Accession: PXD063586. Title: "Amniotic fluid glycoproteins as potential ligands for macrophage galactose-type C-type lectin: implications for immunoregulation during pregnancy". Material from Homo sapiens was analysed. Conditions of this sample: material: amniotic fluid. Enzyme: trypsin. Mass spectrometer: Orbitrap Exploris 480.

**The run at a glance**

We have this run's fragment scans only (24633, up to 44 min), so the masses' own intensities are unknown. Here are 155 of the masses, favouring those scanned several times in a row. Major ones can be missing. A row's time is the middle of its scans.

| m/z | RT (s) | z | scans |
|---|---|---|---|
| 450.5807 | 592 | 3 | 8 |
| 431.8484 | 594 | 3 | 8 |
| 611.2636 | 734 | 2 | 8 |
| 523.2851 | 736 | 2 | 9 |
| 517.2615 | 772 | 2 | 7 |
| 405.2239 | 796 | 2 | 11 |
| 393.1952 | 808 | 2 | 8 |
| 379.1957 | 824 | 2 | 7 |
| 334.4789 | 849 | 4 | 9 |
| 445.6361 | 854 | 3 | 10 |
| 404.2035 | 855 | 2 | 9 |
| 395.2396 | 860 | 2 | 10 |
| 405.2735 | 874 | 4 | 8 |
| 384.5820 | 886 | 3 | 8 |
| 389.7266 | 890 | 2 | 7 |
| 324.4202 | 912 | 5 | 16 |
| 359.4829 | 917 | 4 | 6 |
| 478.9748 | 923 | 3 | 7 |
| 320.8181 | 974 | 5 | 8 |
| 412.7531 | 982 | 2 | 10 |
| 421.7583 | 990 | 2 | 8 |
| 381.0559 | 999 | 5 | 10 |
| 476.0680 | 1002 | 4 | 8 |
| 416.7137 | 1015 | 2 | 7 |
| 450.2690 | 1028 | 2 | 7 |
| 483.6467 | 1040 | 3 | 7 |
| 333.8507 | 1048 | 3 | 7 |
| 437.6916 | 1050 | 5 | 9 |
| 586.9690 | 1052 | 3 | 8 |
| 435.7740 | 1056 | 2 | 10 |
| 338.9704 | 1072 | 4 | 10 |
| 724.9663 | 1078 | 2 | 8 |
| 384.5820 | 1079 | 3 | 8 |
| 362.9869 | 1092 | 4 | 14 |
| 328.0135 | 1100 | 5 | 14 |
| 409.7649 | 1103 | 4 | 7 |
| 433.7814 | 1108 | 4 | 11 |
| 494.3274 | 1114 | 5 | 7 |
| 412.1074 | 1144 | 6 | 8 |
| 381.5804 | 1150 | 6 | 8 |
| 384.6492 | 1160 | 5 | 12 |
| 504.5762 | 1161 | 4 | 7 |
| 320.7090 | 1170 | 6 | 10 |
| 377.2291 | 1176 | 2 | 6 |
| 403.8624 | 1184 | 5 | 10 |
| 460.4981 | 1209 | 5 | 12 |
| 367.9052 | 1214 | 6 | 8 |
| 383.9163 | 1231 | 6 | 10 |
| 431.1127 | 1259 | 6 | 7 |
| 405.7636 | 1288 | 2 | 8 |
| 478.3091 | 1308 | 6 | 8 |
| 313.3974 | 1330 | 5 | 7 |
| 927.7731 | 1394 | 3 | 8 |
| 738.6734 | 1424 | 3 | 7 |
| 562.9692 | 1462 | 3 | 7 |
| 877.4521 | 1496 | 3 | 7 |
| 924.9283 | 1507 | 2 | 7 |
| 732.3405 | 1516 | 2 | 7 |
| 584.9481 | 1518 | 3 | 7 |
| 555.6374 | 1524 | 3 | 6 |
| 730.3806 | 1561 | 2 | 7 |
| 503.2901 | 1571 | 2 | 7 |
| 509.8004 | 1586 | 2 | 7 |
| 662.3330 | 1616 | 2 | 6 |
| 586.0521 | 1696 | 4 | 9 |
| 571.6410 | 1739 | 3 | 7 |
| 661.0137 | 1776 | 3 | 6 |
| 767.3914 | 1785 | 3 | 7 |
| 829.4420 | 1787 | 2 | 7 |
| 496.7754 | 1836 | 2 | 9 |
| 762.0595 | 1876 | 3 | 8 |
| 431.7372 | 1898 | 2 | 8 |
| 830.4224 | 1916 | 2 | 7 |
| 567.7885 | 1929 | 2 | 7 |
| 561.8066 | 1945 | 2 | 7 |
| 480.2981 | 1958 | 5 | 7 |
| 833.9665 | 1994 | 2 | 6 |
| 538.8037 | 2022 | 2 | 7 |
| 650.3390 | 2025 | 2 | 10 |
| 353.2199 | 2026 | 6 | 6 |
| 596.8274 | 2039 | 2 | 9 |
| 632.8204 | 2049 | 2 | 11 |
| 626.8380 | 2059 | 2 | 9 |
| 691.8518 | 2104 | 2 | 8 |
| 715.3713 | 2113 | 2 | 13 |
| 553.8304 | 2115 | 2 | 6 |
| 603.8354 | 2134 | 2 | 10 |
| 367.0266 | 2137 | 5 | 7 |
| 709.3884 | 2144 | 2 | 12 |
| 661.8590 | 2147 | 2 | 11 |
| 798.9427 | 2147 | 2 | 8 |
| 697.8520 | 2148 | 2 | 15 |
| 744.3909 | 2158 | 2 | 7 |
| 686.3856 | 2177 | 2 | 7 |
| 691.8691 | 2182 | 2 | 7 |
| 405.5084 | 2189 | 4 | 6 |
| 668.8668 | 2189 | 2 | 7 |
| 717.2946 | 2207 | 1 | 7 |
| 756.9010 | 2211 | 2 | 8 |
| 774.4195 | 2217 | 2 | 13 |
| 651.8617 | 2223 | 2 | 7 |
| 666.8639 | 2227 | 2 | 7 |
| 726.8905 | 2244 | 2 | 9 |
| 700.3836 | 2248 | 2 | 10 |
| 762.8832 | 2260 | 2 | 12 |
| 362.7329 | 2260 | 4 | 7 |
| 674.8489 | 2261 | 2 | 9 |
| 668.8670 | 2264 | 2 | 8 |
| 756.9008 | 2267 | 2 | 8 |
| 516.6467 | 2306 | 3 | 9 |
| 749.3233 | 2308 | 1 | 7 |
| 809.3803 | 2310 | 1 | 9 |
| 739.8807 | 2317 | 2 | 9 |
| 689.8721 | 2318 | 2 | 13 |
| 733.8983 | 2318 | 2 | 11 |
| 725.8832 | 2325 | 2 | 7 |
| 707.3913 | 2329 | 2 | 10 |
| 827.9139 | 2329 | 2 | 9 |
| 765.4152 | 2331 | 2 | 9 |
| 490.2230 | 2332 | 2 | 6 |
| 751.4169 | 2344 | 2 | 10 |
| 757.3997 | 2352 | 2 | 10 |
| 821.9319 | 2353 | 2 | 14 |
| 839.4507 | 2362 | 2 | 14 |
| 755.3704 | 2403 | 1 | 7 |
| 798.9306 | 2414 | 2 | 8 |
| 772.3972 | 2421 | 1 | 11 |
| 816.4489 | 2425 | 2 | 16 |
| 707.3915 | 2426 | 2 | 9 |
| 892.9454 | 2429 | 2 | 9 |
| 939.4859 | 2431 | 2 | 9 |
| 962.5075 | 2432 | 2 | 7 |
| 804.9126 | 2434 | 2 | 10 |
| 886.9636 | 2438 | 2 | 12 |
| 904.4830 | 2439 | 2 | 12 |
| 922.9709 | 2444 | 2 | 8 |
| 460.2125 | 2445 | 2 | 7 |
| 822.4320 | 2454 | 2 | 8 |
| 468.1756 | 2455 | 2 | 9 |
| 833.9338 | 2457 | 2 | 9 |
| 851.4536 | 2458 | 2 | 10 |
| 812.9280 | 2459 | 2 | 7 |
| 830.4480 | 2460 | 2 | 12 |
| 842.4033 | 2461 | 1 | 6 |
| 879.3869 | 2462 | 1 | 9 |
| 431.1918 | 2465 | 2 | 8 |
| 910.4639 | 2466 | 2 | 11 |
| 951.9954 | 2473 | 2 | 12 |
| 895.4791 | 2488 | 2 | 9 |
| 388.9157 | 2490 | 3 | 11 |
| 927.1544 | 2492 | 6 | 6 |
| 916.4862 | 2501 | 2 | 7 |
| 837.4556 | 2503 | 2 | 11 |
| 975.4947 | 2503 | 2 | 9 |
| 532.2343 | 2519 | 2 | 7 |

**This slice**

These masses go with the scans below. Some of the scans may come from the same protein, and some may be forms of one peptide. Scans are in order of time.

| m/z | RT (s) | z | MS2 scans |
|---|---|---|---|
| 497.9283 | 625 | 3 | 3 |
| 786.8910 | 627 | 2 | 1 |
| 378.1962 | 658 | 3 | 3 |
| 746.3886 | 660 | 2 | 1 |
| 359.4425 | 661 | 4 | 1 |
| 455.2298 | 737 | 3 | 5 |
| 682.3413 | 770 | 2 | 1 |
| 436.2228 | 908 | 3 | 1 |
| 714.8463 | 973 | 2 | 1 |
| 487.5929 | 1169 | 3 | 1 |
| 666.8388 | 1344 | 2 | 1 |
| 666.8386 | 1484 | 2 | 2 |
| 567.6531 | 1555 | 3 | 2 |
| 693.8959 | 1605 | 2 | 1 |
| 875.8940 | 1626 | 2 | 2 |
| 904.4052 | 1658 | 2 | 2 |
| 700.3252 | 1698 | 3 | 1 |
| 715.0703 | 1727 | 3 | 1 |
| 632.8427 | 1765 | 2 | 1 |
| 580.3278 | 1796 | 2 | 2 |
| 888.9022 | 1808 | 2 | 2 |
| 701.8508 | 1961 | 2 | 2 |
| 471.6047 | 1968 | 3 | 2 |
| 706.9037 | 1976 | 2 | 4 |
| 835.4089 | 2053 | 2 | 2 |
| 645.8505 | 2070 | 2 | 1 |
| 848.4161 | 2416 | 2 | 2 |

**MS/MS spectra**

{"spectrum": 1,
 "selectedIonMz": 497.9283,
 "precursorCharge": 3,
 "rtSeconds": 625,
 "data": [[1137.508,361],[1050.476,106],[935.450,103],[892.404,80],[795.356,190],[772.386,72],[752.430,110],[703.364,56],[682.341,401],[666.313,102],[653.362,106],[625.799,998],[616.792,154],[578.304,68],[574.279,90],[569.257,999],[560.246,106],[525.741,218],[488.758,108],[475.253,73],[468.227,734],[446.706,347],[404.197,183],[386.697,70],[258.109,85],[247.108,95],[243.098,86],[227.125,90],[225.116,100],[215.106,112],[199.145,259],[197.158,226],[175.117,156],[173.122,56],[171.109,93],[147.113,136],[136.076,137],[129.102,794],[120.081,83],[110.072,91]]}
Identified fragments:
y1 +R 175.117
y4 +QQF 578.304
y5 +H[Carbamidomethyl] 772.386
y5²⁺ 386.697
y6 +Y 935.450
y6²⁺ 468.227
y7 +D 1050.476
y7²⁺ 525.741
y8 +S 1137.508
y8²⁺ 569.257
y9²⁺ +I 625.799
y10²⁺ +I 682.341
y9-H2O²⁺ 616.792
b6-NH3 703.364
immonium H 110.072
immonium F 120.081
immonium Y 136.076
Proposed sequence: KIISDYH[Carbamidomethyl]QQFR
Chance of being right: 90%
Lower-ranked matches: none in contention

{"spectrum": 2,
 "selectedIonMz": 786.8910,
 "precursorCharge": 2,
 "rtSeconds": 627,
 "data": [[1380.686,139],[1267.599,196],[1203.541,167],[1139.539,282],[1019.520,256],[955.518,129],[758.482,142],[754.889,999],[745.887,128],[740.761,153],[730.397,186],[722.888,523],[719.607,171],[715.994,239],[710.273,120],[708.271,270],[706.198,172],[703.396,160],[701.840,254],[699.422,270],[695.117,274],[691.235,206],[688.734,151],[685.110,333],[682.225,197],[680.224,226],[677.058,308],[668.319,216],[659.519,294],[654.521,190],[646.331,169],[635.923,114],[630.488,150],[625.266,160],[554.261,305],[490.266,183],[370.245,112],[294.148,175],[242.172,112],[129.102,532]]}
Identified fragments:
y2 +M[Oxidation]K 294.148
y4 +PY 554.261
y10 1203.541
b3 +KLQ 370.245
b9 1019.520
y1-H2O 129.102
y4-CH4SO 490.266
y10-CH4SO 1139.539
y11-CH4SO 1267.599
y12-CH4SO 1380.686
b9-CH4SO 955.518
parent-CH4SO²⁺ 754.889
Proposed sequence: KLQSTTVM[Oxidation]NPYM[Oxidation]K
Chance of being right: 90%
Lower-ranked matches: none in contention

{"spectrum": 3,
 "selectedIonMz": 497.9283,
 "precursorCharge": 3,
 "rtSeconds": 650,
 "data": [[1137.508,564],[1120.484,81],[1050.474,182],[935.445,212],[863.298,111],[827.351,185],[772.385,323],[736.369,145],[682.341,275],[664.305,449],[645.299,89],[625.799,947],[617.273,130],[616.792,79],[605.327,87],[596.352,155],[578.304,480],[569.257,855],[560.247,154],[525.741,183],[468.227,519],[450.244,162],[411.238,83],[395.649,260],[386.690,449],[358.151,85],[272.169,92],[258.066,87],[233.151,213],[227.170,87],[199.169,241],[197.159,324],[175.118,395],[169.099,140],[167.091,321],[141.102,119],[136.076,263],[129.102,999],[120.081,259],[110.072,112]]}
Same precursor as scan 1 and at about the same time. The peaks in common include scan 1's y6, y6²⁺, y7, y7²⁺, y8, y8²⁺, y9²⁺ and y10²⁺.
Identified fragments:
y1 +R 175.118
y3 +QF 450.244
y4 +Q 578.304
y5 +H[Carbamidomethyl] 772.385
y6 +Y 935.445
y6²⁺ 468.227
y7 +D 1050.474
y7²⁺ 525.741
y8 +S 1137.508
y8²⁺ 569.257
y9²⁺ +I 625.799
y10²⁺ +I 682.341
y8-NH3 1120.484
y8-H2O²⁺ 560.247
y9-H2O²⁺ 616.792
int(YH[Carbamidomethyl]) 358.151
immonium H 110.072
immonium F 120.081
immonium Y 136.076
Proposed sequence: KIISDYH[Carbamidomethyl]QQFR
Chance of being right: 90%
Lower-ranked matches: none in contention

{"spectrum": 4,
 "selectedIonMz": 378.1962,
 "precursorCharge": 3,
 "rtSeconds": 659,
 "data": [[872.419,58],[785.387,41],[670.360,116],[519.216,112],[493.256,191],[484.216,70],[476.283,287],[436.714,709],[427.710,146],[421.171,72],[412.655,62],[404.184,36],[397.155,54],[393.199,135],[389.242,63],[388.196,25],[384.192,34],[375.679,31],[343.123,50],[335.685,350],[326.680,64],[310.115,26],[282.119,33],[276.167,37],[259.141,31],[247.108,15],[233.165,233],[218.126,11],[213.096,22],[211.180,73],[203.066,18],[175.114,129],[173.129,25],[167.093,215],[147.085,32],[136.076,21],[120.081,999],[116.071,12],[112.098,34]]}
Identified fragments:
y5²⁺ 259.141
y8 +GPN 785.387
y8²⁺ 393.199
y9²⁺ +S 436.714
b9 872.419
y9-H2O²⁺ 427.710
a2 233.165
immonium F 120.081
Proposed sequence: LFSGPNAANNK
Chance of being right: 90%
Lower-ranked matches: none in contention

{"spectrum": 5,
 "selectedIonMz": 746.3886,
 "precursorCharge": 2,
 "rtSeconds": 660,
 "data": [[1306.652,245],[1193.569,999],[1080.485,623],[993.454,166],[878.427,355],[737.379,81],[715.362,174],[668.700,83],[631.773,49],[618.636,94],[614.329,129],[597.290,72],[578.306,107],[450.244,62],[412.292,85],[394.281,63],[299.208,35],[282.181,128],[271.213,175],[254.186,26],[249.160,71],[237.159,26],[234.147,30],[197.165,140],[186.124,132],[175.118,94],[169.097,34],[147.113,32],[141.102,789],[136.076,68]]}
The same neutral mass as scan 3, in a different charge state and at about the same time. A modification may sit on another residue here, which would move the fragments between the two sites. Shared peaks include scan 3's y1, y3 and y4.
Identified fragments:
y1 +R 175.118
y3 +QF 450.244
y4 +Q 578.306
y5 +H 715.362
y6 +Y 878.427
y7 +D 993.454
y8 +S 1080.485
y9 +I 1193.569
y9²⁺ 597.290
y10 +I 1306.652
b2 +K[Carbamidomethyl]I 299.208
b3 +I 412.292
b2-NH3 282.181
b3-H2O 394.281
a2 271.213
parent-H2O²⁺ 737.379
immonium Y 136.076
Proposed sequence: K[Carbamidomethyl]IISDYHQQFR
Chance of being right: 50%
Lower-ranked matches: [Carbamidomethyl]-KIISDYHQQFR, probability 40%

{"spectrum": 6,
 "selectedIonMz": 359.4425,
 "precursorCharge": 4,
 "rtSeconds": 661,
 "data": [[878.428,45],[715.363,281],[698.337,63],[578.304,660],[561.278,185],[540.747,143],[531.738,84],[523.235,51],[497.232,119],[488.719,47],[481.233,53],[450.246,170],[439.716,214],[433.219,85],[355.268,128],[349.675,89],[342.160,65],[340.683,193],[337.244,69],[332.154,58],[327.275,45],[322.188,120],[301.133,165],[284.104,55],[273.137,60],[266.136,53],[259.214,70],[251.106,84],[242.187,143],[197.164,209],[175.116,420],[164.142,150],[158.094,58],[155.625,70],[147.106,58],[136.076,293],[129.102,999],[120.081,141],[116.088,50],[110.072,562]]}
Against scan 1, the neutral mass is about 57.02 Da lighter. The peaks in common include that scan's y1 and y4. Moved by the same mass, divided by the ion's charge: scan 1's y5 to 715.363, y6 to 878.428, y6²⁺ to 439.716, y7²⁺ to 497.232, y8²⁺ to 540.747.
Identified fragments:
y1 +R 175.116
y2 +F 322.188
y3 +Q 450.246
y4 +Q 578.304
y5 +H 715.363
y6 +Y 878.428
y6²⁺ 439.716
y7²⁺ +D 497.232
y8²⁺ +S 540.747
b2 +KI 242.187
b3 +I 355.268
y1-NH3 158.094
y3-NH3 433.219
y4-NH3 561.278
y5-NH3 698.337
y5-NH3²⁺ 349.675
y7-NH3²⁺ 488.719
y8-H2O²⁺ 531.738
a3 327.275
immonium H 110.072
immonium F 120.081
immonium Y 136.076
Proposed sequence: KIISDYHQQFR
Chance of being right: 99%
Lower-ranked matches: none in contention

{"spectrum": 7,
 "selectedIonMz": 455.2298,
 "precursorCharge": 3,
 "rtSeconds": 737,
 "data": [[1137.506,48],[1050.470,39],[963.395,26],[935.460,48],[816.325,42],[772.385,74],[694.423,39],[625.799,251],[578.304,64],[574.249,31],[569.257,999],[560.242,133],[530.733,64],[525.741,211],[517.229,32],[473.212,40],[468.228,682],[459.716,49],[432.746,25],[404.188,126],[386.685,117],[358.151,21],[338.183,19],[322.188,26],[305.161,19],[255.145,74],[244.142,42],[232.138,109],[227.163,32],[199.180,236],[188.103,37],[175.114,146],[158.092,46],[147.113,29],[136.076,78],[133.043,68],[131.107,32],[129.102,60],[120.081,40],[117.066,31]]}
Relative to scan 1, the neutral mass is about 128.10 Da lighter. Shared peaks include that scan's y4, y5, y6²⁺, y7, y7²⁺, y8, y8²⁺ and y9²⁺.
Identified fragments:
y2 +FR 322.188
y4 +QQ 578.304
y5 +H[Carbamidomethyl] 772.385
y6²⁺ +Y 468.228
y7 +D 1050.470
y7²⁺ 525.741
y8 +S 1137.506
y8²⁺ 569.257
y9²⁺ +I 625.799
y1-NH3 158.092
y2-NH3 305.161
y6-NH3²⁺ 459.716
y7-NH3²⁺ 517.229
a2 199.180
int(YH[Carbamidomethyl]) 358.151
immonium F 120.081
immonium Y 136.076
Proposed sequence: IISDYH[Carbamidomethyl]QQFR
Chance of being right: 90%
Lower-ranked matches: none in contention

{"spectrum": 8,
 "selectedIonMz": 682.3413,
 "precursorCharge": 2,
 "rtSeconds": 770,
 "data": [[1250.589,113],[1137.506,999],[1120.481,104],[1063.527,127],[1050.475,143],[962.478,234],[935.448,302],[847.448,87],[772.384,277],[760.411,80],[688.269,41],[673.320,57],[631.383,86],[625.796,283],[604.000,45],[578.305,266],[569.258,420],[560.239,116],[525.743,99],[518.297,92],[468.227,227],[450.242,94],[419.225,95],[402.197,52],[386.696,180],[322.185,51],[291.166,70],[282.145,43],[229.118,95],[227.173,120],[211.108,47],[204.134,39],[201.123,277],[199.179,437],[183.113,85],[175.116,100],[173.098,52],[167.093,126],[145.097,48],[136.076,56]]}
The same neutral mass as scan 7, at another charge. Shared peaks include that scan's y4, y5, y6²⁺, y7, y7²⁺, y8, y8²⁺ and y9²⁺.
Identified fragments:
y1 +R 175.116
y2 +F 322.185
y3 +Q 450.242
y4 +Q 578.305
y5 +H[Carbamidomethyl] 772.384
y5²⁺ 386.696
y6 +Y 935.448
y6²⁺ 468.227
y7 +D 1050.475
y7²⁺ 525.743
y8 +S 1137.506
y8²⁺ 569.258
y9 +I 1250.589
y9²⁺ 625.796
b2 +II 227.173
y8-NH3 1120.481
a2 199.179
int(IS-H2O) 183.113
int(IS) 201.123
immonium Y 136.076
Proposed sequence: IISDYH[Carbamidomethyl]QQFR
Chance of being right: 90%
Lower-ranked matches: none in contention

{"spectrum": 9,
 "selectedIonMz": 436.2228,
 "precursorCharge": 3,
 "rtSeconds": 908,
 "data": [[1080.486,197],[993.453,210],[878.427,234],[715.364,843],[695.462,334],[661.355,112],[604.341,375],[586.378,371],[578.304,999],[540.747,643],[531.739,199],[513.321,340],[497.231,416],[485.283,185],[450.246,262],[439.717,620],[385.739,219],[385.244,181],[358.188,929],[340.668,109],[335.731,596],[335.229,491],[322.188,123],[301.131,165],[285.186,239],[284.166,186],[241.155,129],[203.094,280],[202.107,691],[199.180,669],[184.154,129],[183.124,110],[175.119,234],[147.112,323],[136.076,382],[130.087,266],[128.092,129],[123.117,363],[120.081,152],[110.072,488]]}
Compared with scan 7, the neutral mass is about 57.02 Da lighter. Recurring here: that scan's y2 and y4. Moved by the same mass, divided by the ion's charge: scan 7's y5 to 715.364, y6²⁺ to 439.717, y7 to 993.453, y7²⁺ to 497.231, y8 to 1080.486.
Identified fragments:
y1 +R 175.119
y2 +F 322.188
y3 +Q 450.246
y4 +Q 578.304
y5 +H 715.364
y5²⁺ 358.188
y6 +Y 878.427
y6²⁺ 439.717
y7 +D 993.453
y7²⁺ 497.231
y8 +S 1080.486
y8²⁺ 540.747
y8-H2O²⁺ 531.739
a2 199.180
int(YH) 301.131
immonium H 110.072
immonium F 120.081
immonium Y 136.076
Proposed sequence: IISDYHQQFR
Chance of being right: 99%
Lower-ranked matches: none in contention

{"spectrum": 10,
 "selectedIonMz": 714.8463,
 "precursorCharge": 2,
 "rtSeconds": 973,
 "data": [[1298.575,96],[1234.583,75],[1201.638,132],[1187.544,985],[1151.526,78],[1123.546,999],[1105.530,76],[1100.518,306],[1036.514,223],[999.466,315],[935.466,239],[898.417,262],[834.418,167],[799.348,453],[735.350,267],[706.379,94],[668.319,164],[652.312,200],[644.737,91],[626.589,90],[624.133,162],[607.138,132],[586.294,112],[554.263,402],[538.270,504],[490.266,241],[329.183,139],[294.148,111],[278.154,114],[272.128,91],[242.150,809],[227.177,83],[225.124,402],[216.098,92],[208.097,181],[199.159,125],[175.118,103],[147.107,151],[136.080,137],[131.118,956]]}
Identified fragments:
y2 +MK 278.154
y4 +PY 538.270
y5 +N 652.312
y6 +M[Oxidation] 799.348
y7 +V 898.417
y8 +T 999.466
y9 +T 1100.518
y10 +S 1187.544
b2 +LQ 242.150
b3 +S 329.183
y6-CH4SO 735.350
y7-CH4SO 834.418
y8-CH4SO 935.466
y9-CH4SO 1036.514
y10-CH4SO 1123.546
y11-NH3 1298.575
b2-NH3 225.124
int(QS) 216.098
Proposed sequence: LQSTTVM[Oxidation]NPYMK
Chance of being right: 70%
Lower-ranked matches: LQSTTVMNPYM[Oxidation]K, probability 30%

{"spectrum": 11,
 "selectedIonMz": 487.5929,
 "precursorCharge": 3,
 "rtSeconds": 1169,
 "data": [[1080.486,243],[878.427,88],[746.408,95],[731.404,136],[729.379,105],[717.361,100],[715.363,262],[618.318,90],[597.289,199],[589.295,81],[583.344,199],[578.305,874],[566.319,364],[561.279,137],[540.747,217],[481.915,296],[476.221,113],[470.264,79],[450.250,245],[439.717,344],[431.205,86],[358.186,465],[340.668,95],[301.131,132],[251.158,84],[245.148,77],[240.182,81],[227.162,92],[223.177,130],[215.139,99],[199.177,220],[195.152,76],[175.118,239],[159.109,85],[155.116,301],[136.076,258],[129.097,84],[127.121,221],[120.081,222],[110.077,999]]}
Compared with scan 6, the neutral mass is about 26.02 Da heavier. Recurring here: that scan's y1, y3, y4, y5, y6, y6²⁺ and y8²⁺.
Identified fragments:
y1 +R 175.118
y3 +QF 450.250
y4 +Q 578.305
y5 +H 715.363
y5²⁺ 358.186
y6 +Y 878.427
y6²⁺ 439.717
y8 +SD 1080.486
y8²⁺ 540.747
y9²⁺ +I 597.289
b1 +[Delta:H(2)C(2)]-K 155.116
b5 583.344
b6 +Y 746.408
y4-NH3 561.279
y6-NH3²⁺ 431.205
b5-NH3 566.319
b6-NH3 729.379
a1 127.121
parent-NH3³⁺ 481.915
int(YH) 301.131
immonium F 120.081
immonium Y 136.076
Proposed sequence: [Delta:H(2)C(2)]-KIISDYHQQFR
Chance of being right: 90%
Lower-ranked matches: none in contention

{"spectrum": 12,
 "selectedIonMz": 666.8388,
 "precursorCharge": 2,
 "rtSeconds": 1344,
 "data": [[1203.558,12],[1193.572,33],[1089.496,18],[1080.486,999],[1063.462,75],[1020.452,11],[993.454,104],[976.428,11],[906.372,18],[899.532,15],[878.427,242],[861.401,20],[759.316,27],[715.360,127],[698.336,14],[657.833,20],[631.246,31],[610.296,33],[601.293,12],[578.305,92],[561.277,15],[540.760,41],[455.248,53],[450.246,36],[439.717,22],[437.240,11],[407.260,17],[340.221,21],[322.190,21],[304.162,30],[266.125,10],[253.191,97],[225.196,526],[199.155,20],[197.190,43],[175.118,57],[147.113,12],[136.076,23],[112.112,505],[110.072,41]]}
Compared with scan 9, this peptide measures about 26.02 Da heavier. Shared peaks include that scan's y2, y3, y4, y5, y6, y6²⁺, y7 and y8.
Identified fragments:
y1 +R 175.118
y2 +F 322.190
y3 +Q 450.246
y4 +Q 578.305
y5 +H 715.360
y6 +Y 878.427
y6²⁺ 439.717
y7 +D 993.454
y8 +S 1080.486
y9 +I 1193.572
b2 +[Delta:H(2)C(2)]-II 253.191
b3 +S 340.221
b4 +D 455.248
y4-NH3 561.277
y5-NH3 698.336
y6-NH3 861.401
y7-NH3 976.428
y8-NH3 1063.462
b4-H2O 437.240
a1 112.112
a2 225.196
parent-H2O²⁺ 657.833
int(HQ) 266.125
immonium H 110.072
immonium Y 136.076
Proposed sequence: [Delta:H(2)C(2)]-IISDYHQQFR
Chance of being right: 85%
Lower-ranked matches: none in contention

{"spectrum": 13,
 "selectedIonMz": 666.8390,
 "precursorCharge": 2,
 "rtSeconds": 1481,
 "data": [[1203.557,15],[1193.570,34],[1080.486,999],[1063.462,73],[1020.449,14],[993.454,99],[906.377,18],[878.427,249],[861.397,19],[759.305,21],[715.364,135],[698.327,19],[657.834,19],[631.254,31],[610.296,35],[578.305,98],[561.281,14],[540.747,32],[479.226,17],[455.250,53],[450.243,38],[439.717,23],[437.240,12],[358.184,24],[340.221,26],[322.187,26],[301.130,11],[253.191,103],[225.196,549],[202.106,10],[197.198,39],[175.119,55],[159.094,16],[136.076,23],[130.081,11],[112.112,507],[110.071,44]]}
The same precursor as scan 12, but 2 min later. The peaks in common include scan 12's y3, y4, y5, y6, y6²⁺, y7, y8 and y9.
Identified fragments:
y1 +R 175.119
y2 +F 322.187
y3 +Q 450.243
y4 +Q 578.305
y5 +H 715.364
y5²⁺ 358.184
y6 +Y 878.427
y6²⁺ 439.717
y7 +D 993.454
y8 +S 1080.486
y8²⁺ 540.747
y9 +I 1193.570
b2 +[Delta:H(2)C(2)]-II 253.191
b3 +S 340.221
b4 +D 455.250
y4-NH3 561.281
y6-NH3 861.397
y8-NH3 1063.462
b4-H2O 437.240
a1 112.112
a2 225.196
parent-H2O²⁺ 657.834
int(YH) 301.130
immonium H 110.071
immonium Y 136.076
Proposed sequence: [Delta:H(2)C(2)]-IISDYHQQFR
Chance of being right: 85%
Lower-ranked matches: none in contention

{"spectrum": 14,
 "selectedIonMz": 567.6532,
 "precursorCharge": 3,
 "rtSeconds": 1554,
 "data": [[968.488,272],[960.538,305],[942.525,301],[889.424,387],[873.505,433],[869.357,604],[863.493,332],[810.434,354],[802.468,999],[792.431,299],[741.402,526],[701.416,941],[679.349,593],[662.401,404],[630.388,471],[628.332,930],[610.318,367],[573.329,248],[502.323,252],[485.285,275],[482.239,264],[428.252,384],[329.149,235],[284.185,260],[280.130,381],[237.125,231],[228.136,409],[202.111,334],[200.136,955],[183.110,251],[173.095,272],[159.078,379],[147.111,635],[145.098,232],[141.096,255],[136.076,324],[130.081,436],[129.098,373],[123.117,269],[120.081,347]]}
Identified fragments:
y1 +K 147.111
y4 +EII 502.323
y5 +Q 630.388
y6 +A 701.416
y7 +T 802.468
y8 +A 873.505
y9 +S 960.538
b3 +EK[Carbamidomethyl]I 428.252
b5 +AE 628.332
y9-H2O 942.525
b5-H2O 610.318
b7-H2O 810.434
int(SA) 159.078
int(AQE) 329.149
Proposed sequence: EK[Carbamidomethyl]IAELSATAQEIIK
Chance of being right: 40%
Lower-ranked matches: [Carbamidomethyl]-EKIAELSATAQEIIK, probability 20%; E[Carbamidomethyl]KIAELSATAQEIIK, probability 10%

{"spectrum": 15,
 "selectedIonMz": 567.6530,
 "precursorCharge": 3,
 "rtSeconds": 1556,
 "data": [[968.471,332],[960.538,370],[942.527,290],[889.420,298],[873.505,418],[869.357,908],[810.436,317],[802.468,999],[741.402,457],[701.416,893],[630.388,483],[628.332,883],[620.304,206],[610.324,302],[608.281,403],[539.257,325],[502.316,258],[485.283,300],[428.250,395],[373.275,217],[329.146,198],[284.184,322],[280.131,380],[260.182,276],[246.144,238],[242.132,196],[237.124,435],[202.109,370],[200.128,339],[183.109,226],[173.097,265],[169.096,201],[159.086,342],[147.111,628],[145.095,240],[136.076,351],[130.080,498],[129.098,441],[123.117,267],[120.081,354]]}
Identified fragments:
y1 +K 147.111
y3 +II 373.275
y4 +E 502.316
y5 +Q 630.388
y6 +A 701.416
y7 +T 802.468
y8 +A 873.505
y9 +S 960.538
b3 +EK[Carbamidomethyl]I 428.250
b5 +AE 628.332
b6 +L 741.402
y9-H2O 942.527
b5-H2O 610.324
b7-H2O 810.436
int(AQE) 329.146
Proposed sequence: EK[Carbamidomethyl]IAELSATAQEIIK
Chance of being right: 45%
Lower-ranked matches: [Carbamidomethyl]-EKIAELSATAQEIIK, probability 15%; E[Carbamidomethyl]KIAELSATAQEIIK, probability 10%

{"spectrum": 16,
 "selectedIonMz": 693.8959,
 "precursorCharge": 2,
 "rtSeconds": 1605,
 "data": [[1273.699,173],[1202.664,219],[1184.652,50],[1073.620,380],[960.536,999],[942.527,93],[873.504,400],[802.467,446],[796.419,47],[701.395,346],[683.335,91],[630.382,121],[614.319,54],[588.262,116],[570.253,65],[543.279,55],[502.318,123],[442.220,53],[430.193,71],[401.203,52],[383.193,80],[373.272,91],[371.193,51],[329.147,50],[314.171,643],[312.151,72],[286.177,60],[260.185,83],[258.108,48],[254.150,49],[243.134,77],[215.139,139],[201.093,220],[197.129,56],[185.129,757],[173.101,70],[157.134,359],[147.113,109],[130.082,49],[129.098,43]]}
Identified fragments:
y1 +K 147.113
y5 630.382
y7 +TA 802.467
y8 +A 873.504
y9 +S 960.536
y10 +L 1073.620
y11 +E 1202.664
y12 +A 1273.699
b2 +IA 185.129
b3 +E 314.171
y9-H2O 942.527
y11-H2O 1184.652
a2 157.134
a3 286.177
int(EL-CO) 215.139
int(EL) 243.134
int(QE) 258.108
int(AQE) 329.147
int(QEI) 371.193
int(AELS) 401.203
int(TAQE) 430.193
Proposed sequence: IAELSATAQEIIK
Chance of being right: 99%
Lower-ranked matches: none in contention

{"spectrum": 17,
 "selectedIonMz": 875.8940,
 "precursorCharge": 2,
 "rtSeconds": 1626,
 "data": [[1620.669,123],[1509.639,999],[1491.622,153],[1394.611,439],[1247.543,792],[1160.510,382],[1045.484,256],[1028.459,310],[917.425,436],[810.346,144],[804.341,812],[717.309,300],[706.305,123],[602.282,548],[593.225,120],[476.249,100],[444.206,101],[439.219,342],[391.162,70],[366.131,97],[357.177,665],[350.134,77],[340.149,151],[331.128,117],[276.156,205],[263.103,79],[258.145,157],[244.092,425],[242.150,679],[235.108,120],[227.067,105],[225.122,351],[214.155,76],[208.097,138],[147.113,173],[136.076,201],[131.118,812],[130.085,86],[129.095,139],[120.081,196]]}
Identified fragments:
y1 +K 147.113
y2 +E 276.156
y3 +Y 439.219
y4 +Y 602.282
y5 +D 717.309
y6 +S 804.341
y7 +L 917.425
y8 +Q 1045.484
y9 +D 1160.510
y10 +S 1247.543
y11 +F 1394.611
y12 +D 1509.639
b2 +LQ 242.150
b3 +D 357.177
b6 +FSD 706.305
y1-NH3 130.085
y2-H2O 258.145
y8-NH3 1028.459
y12-H2O 1491.622
y13-NH3 1620.669
y13-H2O²⁺ 810.346
b2-NH3 225.122
b3-NH3 340.149
a2 214.155
int(FS) 235.108
int(QD) 244.092
int(DF) 263.103
int(DFS) 350.134
int(SDY) 366.131
int(QDF) 391.162
int(SDQL) 444.206
immonium F 120.081
immonium Y 136.076
Proposed sequence: LQDFSDQLSDYYEK
Chance of being right: 99%
Lower-ranked matches: none in contention

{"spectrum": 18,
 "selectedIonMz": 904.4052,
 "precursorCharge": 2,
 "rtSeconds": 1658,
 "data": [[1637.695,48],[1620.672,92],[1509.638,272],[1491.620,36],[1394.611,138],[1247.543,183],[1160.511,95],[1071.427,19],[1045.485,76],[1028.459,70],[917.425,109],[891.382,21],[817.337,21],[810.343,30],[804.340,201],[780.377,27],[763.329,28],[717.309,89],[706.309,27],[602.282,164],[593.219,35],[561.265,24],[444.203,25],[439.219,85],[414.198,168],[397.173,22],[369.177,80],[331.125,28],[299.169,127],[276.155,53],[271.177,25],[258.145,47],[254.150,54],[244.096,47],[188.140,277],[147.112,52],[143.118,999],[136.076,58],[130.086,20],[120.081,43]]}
Compared with scan 17, this peptide measures about 57.02 Da heavier. The peaks in common include that scan's y5, y6, y7, y8, y9, y10, y11 and y12. Shifted by that mass: scan 17's b2 to 299.169, b3 to 414.198, b6 to 763.329.
Identified fragments:
y1 +K 147.112
y2 +E 276.155
y3 +Y 439.219
y4 +Y 602.282
y5 +D 717.309
y6 +S 804.340
y7 +L 917.425
y8 +Q 1045.485
y9 +D 1160.511
y10 +S 1247.543
y11 +F 1394.611
y12 +D 1509.638
y13 +Q 1637.695
b2 +[Carbamidomethyl]-LQ 299.169
b3 +D 414.198
b4 +F 561.265
b6 +SD 763.329
b7 +Q 891.382
y1-NH3 130.086
y2-H2O 258.145
y8-NH3 1028.459
y12-H2O 1491.620
y13-NH3 1620.672
y13-H2O²⁺ 810.343
b3-NH3 397.173
a1 143.118
a2 271.177
int(SDQ) 331.125
immonium F 120.081
immonium Y 136.076
Proposed sequence: [Carbamidomethyl]-LQDFSDQLSDYYEK
Chance of being right: 65%
Lower-ranked matches: none in contention

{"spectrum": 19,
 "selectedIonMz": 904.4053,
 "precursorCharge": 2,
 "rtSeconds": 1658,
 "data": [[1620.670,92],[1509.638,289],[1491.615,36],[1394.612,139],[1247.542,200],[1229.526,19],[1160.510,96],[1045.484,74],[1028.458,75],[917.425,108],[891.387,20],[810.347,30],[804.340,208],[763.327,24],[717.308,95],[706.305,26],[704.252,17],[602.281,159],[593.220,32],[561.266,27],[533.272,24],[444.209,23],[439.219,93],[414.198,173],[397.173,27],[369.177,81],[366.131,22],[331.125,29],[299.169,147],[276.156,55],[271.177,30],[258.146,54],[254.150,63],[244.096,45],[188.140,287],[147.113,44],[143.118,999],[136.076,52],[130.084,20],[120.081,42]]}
Against scan 17, this peptide measures about 57.02 Da heavier. Shared peaks include scan 17's y5, y6, y7, y8, y9, y10, y11 and y12. Moved by the same mass: that scan's b2 to 299.169, b3 to 414.198, b6 to 763.327.
Identified fragments:
y1 +K 147.113
y2 +E 276.156
y3 +Y 439.219
y4 +Y 602.281
y5 +D 717.308
y6 +S 804.340
y7 +L 917.425
y8 +Q 1045.484
y9 +D 1160.510
y10 +S 1247.542
y11 +F 1394.612
y12 +D 1509.638
b2 +[Carbamidomethyl]-LQ 299.169
b3 +D 414.198
b4 +F 561.266
b6 +SD 763.327
b7 +Q 891.387
y1-NH3 130.084
y2-H2O 258.146
y8-NH3 1028.458
y10-H2O 1229.526
y12-H2O 1491.615
y13-NH3 1620.670
y13-H2O²⁺ 810.347
b3-NH3 397.173
a1 143.118
a2 271.177
a4 533.272
int(SDQ) 331.125
int(SDY) 366.131
int(SDQL) 444.209
immonium F 120.081
immonium Y 136.076
Proposed sequence: [Carbamidomethyl]-LQDFSDQLSDYYEK
Chance of being right: 60%
Lower-ranked matches: none in contention

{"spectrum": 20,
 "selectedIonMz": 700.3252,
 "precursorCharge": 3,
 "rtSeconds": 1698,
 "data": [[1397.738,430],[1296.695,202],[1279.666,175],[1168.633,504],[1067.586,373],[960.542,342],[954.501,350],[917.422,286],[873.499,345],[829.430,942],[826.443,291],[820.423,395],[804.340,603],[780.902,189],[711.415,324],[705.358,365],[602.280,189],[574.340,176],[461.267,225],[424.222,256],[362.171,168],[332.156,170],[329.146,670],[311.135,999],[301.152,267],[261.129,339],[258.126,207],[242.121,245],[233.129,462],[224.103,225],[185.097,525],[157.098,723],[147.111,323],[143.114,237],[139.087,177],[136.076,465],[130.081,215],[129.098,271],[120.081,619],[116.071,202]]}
Identified fragments:
y1 +K 147.111
y4 +YYE 602.280
y6 +SD 804.340
y7 +L 917.422
b5 705.358
b2-NH3 332.156
immonium F 120.081
immonium Y 136.076
Proposed sequence: YK[Carbamidomethyl]LQDFSDQLSDYYEK
Chance of being right: 20%
Lower-ranked matches: [Carbamidomethyl]-YKLQDFSDQLSDYYEK, probability 20%

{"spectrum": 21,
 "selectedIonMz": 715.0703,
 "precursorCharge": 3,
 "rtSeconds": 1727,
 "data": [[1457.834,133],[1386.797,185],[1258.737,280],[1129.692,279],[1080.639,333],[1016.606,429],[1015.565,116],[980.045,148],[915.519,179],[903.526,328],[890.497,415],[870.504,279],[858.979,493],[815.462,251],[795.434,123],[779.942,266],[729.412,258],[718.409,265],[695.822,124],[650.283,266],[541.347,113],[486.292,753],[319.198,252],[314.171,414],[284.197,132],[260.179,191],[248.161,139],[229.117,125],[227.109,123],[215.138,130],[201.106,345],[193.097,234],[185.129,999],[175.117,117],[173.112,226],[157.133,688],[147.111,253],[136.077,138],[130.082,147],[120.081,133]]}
Against scan 16, the neutral mass is about 756.41 Da heavier. Shared peaks include scan 16's b2, b3 and y1. Moved by the same mass: scan 16's y5 to 1386.797 (y12 here).
Identified fragments:
y1 +K 147.111
y2 +T 248.161
y3 +A 319.198
y7 718.409
y8 +K[Carbamidomethyl] 903.526
y9 +I 1016.606
y10 +I 1129.692
y11 +E 1258.737
y12 +Q 1386.797
y13 +A 1457.834
y13²⁺ 729.412
y14²⁺ +T 779.942
y15²⁺ +A 815.462
y16²⁺ +S 858.979
y17²⁺ +L 915.519
y18²⁺ +E 980.045
y19²⁺ +A 1015.565
b2 +IA 185.129
b3 +E 314.171
y5-NH3 486.292
a2 157.133
Proposed sequence: IAELSATAQEIIK[Carbamidomethyl]SQAIATK
Chance of being right: 90%
Lower-ranked matches: none in contention

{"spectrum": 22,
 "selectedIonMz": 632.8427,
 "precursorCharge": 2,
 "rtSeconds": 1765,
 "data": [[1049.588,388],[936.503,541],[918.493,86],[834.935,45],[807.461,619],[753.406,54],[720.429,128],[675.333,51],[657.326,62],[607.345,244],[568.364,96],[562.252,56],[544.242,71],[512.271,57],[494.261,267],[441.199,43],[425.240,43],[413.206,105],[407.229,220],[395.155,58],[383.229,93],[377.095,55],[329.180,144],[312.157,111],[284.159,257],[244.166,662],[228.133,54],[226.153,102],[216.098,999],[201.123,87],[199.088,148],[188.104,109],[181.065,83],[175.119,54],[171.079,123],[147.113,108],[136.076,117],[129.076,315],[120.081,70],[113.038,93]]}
Identified fragments:
y1 +K 147.113
y2 +P 244.166
y3 +Y 407.229
y4 +S 494.261
y5 +L 607.345
y6 +I 720.429
y7 +S 807.461
y8 +E 936.503
y9 +L 1049.588
b2 +TN 216.098
b3 +L 329.180
y2-H2O 226.153
y8-H2O 918.493
b3-NH3 312.157
b4-NH3 441.199
a2 188.104
int(SI) 201.123
int(NL) 228.133
immonium Y 136.076
Proposed sequence: TNLESILSYPK
Chance of being right: 99%
Lower-ranked matches: none in contention

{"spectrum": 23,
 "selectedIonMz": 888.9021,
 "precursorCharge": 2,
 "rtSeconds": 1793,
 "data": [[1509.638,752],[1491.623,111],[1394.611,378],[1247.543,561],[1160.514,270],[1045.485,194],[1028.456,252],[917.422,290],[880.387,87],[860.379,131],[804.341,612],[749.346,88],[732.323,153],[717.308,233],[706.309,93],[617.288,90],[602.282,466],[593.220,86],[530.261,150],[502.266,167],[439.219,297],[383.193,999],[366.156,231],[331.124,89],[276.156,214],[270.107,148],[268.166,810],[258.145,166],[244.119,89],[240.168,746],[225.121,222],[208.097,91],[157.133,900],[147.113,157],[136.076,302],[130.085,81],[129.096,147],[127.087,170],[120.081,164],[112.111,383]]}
Compared with scan 17, the neutral mass is about 26.02 Da heavier. Shared peaks include scan 17's y5, y6, y7, y8, y9, y10, y11 and y12. Shifted by that mass: scan 17's b2 to 268.166, b3 to 383.193, b6 to 732.323.
Identified fragments:
y1 +K 147.113
y2 +E 276.156
y3 +Y 439.219
y4 +Y 602.282
y5 +D 717.308
y6 +S 804.341
y7 +L 917.422
y8 +Q 1045.485
y9 +D 1160.514
y10 +S 1247.543
y11 +F 1394.611
y12 +D 1509.638
b2 +[Delta:H(2)C(2)]-LQ 268.166
b3 +D 383.193
b4 +F 530.261
b5 +S 617.288
b6 +D 732.323
b7 +Q 860.379
y1-NH3 130.085
y2-H2O 258.145
y8-NH3 1028.456
y12-H2O 1491.623
a1 112.111
a2 240.168
a4 502.266
parent-NH3²⁺ 880.387
int(SDQ) 331.124
immonium F 120.081
immonium Y 136.076
Proposed sequence: [Delta:H(2)C(2)]-LQDFSDQLSDYYEK
Chance of being right: 90%
Lower-ranked matches: none in contention

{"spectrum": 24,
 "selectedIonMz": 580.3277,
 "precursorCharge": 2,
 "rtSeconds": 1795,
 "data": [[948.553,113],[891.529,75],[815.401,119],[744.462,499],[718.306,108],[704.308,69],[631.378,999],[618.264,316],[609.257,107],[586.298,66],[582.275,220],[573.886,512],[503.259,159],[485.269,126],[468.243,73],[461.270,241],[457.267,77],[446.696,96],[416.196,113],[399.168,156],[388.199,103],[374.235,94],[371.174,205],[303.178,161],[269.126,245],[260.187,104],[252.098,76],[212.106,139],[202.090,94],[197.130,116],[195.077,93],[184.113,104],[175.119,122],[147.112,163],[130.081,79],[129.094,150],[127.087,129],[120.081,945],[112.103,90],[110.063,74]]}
Identified fragments:
y1 +K 147.112
y3 +NI 374.235
y4 +S 461.270
y6 +GL 631.378
y7 +L 744.462
y8 +F 891.529
y9 +G 948.553
b2 +[Delta:H(2)C(2)]-QG 212.106
b3 +G 269.126
b4 +F 416.196
b6 +LG 586.298
b2-NH3 195.077
b3-NH3 252.098
b4-NH3 399.168
a1 127.087
a4 388.199
immonium F 120.081
Proposed sequence: [Delta:H(2)C(2)]-QGGFLGLSNIK
Chance of being right: 80%
Lower-ranked matches: none in contention

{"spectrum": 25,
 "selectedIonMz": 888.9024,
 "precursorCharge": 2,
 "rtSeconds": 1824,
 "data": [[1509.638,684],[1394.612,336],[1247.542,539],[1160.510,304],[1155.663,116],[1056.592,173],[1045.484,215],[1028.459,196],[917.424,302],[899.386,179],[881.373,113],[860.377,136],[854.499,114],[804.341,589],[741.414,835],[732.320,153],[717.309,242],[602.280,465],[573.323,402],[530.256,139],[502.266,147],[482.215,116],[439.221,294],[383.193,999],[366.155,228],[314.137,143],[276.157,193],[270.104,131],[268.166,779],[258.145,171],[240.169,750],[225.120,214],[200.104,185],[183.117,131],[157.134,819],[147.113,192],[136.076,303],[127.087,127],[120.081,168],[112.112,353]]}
Same precursor as scan 23. Recurring here: that scan's y5, y6, y7, y8, y9, y10, y11 and y12.
Identified fragments:
y1 +K 147.113
y2 +E 276.157
y3 +Y 439.221
y4 +Y 602.280
y5 +D 717.309
y6 +S 804.341
y7 +L 917.424
y8 +Q 1045.484
y9 +D 1160.510
y10 +S 1247.542
y11 +F 1394.612
y12 +D 1509.638
b2 +[Delta:H(2)C(2)]-LQ 268.166
b3 +D 383.193
b4 +F 530.256
b6 +SD 732.320
b7 +Q 860.377
y2-H2O 258.145
y8-NH3 1028.459
a1 112.112
a2 240.169
a4 502.266
immonium F 120.081
immonium Y 136.076
Proposed sequence: [Delta:H(2)C(2)]-LQDFSDQLSDYYEK
Chance of being right: 90%
Lower-ranked matches: none in contention

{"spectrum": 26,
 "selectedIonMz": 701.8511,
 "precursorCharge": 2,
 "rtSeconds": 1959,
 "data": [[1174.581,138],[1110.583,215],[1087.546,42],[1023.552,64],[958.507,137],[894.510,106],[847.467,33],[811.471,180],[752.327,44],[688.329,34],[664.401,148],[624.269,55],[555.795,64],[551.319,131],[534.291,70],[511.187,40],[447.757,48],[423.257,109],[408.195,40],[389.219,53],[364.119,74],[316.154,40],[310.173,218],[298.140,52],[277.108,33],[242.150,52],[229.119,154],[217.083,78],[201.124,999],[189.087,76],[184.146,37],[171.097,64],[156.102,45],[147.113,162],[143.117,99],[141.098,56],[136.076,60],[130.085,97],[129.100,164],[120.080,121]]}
Identified fragments:
y1 +K 147.113
y2 +Y 310.173
y3 +I 423.257
y4 +Q 551.319
y5 +L 664.401
y6 +F 811.471
y7 +M[Oxidation] 958.507
y8 +E 1087.546
y9 +S 1174.581
b2 +DI 229.119
b3 +S 316.154
y1-H2O 129.100
y1-NH3 130.085
y4-NH3 534.291
y7-CH4SO 894.510
y8-CH4SO 1023.552
y9-CH4SO 1110.583
b3-H2O 298.140
a2 201.124
int(SE-CO) 189.087
int(SE) 217.083
int(LQ) 242.150
int(SEM[Oxidation]) 364.119
int(FLQ) 389.219
int(M[Oxidation]FL) 408.195
int(SEM[Oxidation]F) 511.187
immonium F 120.080
immonium Y 136.076
Proposed sequence: DISEM[Oxidation]FLQIYK
Chance of being right: 99%
Lower-ranked matches: none in contention

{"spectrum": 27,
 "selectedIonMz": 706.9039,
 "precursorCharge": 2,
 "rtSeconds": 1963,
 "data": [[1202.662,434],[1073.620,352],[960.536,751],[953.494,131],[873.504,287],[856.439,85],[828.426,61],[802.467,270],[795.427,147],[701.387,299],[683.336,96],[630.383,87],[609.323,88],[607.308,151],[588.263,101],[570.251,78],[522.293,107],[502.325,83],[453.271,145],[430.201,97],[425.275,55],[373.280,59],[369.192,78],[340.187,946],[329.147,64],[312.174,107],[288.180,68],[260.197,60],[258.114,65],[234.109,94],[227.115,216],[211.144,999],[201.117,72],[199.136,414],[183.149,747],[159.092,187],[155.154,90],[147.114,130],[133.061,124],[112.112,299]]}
Compared with scan 16, this peptide measures about 26.02 Da heavier. Recurring here: that scan's y1, y5, y7, y8, y9, y10 and y11. Shifted by that mass: that scan's b2 to 211.144, b3 to 340.187.
Identified fragments:
y1 +K 147.114
y2 +I 260.197
y3 +I 373.280
y4 +E 502.325
y5 +Q 630.383
y7 +TA 802.467
y8 +A 873.504
y9 +S 960.536
y10 +L 1073.620
y11 +E 1202.662
b2 +[Delta:H(2)C(2)]-IA 211.144
b3 +E 340.187
b4 +L 453.271
b5-H2O 522.293
a1 112.112
a2 183.149
a4 425.275
int(AQE) 329.147
Proposed sequence: [Delta:H(2)C(2)]-IAELSATAQEIIK
Chance of being right: 85%
Lower-ranked matches: none in contention

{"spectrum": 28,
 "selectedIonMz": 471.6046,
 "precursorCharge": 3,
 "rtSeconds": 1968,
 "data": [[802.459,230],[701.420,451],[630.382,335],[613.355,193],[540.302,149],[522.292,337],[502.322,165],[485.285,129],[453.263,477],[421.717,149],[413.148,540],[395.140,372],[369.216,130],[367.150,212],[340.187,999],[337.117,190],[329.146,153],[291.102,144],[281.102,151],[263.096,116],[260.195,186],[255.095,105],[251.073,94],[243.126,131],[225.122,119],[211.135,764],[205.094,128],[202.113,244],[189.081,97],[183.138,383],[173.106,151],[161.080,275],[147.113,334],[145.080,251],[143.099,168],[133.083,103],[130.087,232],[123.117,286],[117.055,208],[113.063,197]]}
Same neutral mass as scan 27, in a different charge state and at about the same time. The peaks in common include scan 27's b3, b4, y1, y2, y4, y5 and y7.
Identified fragments:
y1 +K 147.113
y2 +I 260.195
y4 +EI 502.322
y5 +Q 630.382
y6 +A 701.420
y7 +T 802.459
b3 +[Delta:H(2)C(2)]-IAE 340.187
b4 +L 453.263
b5 +S 540.302
y1-NH3 130.087
y5-NH3 613.355
b5-H2O 522.292
int(AQE) 329.146
Proposed sequence: [Delta:H(2)C(2)]-IAELSATAQEIIK
Chance of being right: 90%
Lower-ranked matches: none in contention

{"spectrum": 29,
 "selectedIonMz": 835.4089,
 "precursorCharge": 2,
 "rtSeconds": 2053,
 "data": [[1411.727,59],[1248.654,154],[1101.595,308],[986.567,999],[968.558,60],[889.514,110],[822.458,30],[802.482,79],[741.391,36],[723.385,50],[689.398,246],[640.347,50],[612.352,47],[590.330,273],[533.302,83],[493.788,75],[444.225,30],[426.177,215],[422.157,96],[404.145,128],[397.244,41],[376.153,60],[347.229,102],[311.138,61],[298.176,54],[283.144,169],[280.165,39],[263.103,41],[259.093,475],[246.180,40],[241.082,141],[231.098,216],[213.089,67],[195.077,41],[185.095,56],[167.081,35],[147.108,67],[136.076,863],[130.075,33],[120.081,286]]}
Identified fragments:
y2 +VK 246.180
y3 +T 347.229
y5 +GW 590.330
y6 +V 689.398
y7 +I 802.482
y8 +S 889.514
y9 +P 986.567
y9²⁺ 493.788
y10 +D 1101.595
y11 +F 1248.654
y12 +Y 1411.727
b2 +EE 259.093
b3 +Y 422.157
y9-H2O 968.558
b2-H2O 241.082
b3-H2O 404.145
a2 231.098
int(DP) 213.089
int(FD) 263.103
int(PSI-H2O) 280.165
int(YF-CO) 283.144
int(PSI) 298.176
int(YF) 311.138
int(PSIV) 397.244
int(VGWT) 444.225
int(PSIVGW) 640.347
immonium F 120.081
immonium Y 136.076
Proposed sequence: EEYFDPSIVGWTVK
Chance of being right: 99%
Lower-ranked matches: none in contention

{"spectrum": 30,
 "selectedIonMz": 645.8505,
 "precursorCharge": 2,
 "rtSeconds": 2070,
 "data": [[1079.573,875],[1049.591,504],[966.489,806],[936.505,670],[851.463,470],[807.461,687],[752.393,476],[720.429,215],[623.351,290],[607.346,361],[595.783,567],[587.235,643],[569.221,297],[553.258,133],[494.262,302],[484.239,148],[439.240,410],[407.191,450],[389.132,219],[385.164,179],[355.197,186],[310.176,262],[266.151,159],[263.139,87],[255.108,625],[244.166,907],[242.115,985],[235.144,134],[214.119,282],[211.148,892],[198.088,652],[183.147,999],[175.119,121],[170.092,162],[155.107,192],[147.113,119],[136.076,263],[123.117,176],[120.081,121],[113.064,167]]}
Relative to scan 22, this peptide measures about 26.02 Da heavier. Shared peaks include that scan's y1, y2, y4, y5, y6, y7, y8 and y9. Moved by the same mass: scan 22's b2 to 242.115, b3 to 355.197.
Identified fragments:
y1 +K 147.113
y2 +P 244.166
y4 +SY 494.262
y5 +L 607.346
y6 +I 720.429
y7 +S 807.461
y8 +E 936.505
y9 +L 1049.591
b2 +[Delta:H(2)C(2)]-TN 242.115
b3 +L 355.197
b4 +E 484.239
b5-H2O 553.258
a2 214.119
immonium Y 136.076
Proposed sequence: [Delta:H(2)C(2)]-TNLESILSYPK
Chance of being right: 85%
Lower-ranked matches: none in contention

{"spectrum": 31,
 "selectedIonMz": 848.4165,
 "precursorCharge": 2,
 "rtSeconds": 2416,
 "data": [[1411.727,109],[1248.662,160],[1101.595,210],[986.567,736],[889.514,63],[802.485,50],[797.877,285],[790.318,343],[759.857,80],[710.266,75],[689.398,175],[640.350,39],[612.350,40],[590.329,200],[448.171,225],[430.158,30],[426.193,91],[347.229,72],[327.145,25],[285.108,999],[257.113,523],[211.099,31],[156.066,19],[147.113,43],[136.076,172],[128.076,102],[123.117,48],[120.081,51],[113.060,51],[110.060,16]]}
Against scan 29, this peptide measures about 26.02 Da heavier. Shared peaks include scan 29's y5, y6, y7, y8, y9, y10, y11 and y12. Moved by the same mass: that scan's b2 to 285.108, b3 to 448.171.
Identified fragments:
y1 +K 147.113
y3 +TV 347.229
y5 +GW 590.329
y6 +V 689.398
y7 +I 802.485
y8 +S 889.514
y9 +P 986.567
y10 +D 1101.595
y11 +F 1248.662
y12 +Y 1411.727
b1 +[Delta:H(2)C(2)]-E 156.066
b2 +E 285.108
b3 +Y 448.171
b5 +FD 710.266
b3-H2O 430.158
a2 257.113
int(PSIVGW) 640.350
immonium F 120.081
immonium Y 136.076
Proposed sequence: [Delta:H(2)C(2)]-EEYFDPSIVGWTVK
Chance of being right: 90%
Lower-ranked matches: none in contention

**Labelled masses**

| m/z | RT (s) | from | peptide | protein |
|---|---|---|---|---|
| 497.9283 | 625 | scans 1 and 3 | KIISDYH[Carbamidomethyl]QQFR | APOB |
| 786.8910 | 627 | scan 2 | KLQSTTVM[Oxidation]NPYM[Oxidation]K | APOB |
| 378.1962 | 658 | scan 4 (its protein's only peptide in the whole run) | LFSGPNAANNK | STRBP (rests on one peptide) |
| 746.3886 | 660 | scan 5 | K[Carbamidomethyl]IISDYHQQFR (site uncertain) | APOB |
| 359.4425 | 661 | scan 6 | KIISDYHQQFR | APOB |
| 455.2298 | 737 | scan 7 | IISDYH[Carbamidomethyl]QQFR | APOB |
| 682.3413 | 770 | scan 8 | IISDYH[Carbamidomethyl]QQFR | APOB |
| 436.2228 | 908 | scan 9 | IISDYHQQFR | APOB |
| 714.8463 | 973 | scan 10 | LQSTTVM[Oxidation]NPYMK (site uncertain) | APOB |
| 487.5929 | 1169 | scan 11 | [Delta:H(2)C(2)]-KIISDYHQQFR | APOB |
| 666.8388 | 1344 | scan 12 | [Delta:H(2)C(2)]-IISDYHQQFR | APOB |
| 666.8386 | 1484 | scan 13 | [Delta:H(2)C(2)]-IISDYHQQFR | APOB |
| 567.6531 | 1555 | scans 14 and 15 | EK[Carbamidomethyl]IAELSATAQEIIK (only a guess) | APOB, if the peptide is right |
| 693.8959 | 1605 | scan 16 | IAELSATAQEIIK | APOB |
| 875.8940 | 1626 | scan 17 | LQDFSDQLSDYYEK | APOB |
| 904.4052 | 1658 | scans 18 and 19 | [Carbamidomethyl]-LQDFSDQLSDYYEK (uncertain) | APOB, if the peptide is right |
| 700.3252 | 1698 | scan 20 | YK[Carbamidomethyl]LQDFSDQLSDYYEK (only a guess) | APOB, if the peptide is right |
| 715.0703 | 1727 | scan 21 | IAELSATAQEIIK[Carbamidomethyl]SQAIATK | APOB |
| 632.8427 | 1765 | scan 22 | TNLESILSYPK | SERPING1 |
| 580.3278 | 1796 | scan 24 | [Delta:H(2)C(2)]-QGGFLGLSNIK (uncertain) | MUC1, if the peptide is right |
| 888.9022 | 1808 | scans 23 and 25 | [Delta:H(2)C(2)]-LQDFSDQLSDYYEK | APOB |
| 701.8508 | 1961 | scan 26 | DISEM[Oxidation]FLQIYK | MUC1 |
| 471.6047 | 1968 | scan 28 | [Delta:H(2)C(2)]-IAELSATAQEIIK | APOB |
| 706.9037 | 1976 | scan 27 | [Delta:H(2)C(2)]-IAELSATAQEIIK | APOB |
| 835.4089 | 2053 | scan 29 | EEYFDPSIVGWTVK | APOB |
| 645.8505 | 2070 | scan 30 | [Delta:H(2)C(2)]-TNLESILSYPK | SERPING1 |
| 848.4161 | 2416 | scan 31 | [Delta:H(2)C(2)]-EEYFDPSIVGWTVK | APOB |

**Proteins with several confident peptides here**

- Scans 1, 2, 3, 5, 6, 7, 8, 9, 10, 11, 12, 13, 16, 17, 21, 23, 25, 27, 28, 29 and 31: 8 peptides of Apolipoprotein B-100 (APOB, P04114). These scans cover residues 4386-4399, 4466-4496, 4499-4512 and 4541-4553 of its 4563 residues. Scans 14, 15, 18, 19 and 20 may belong here too.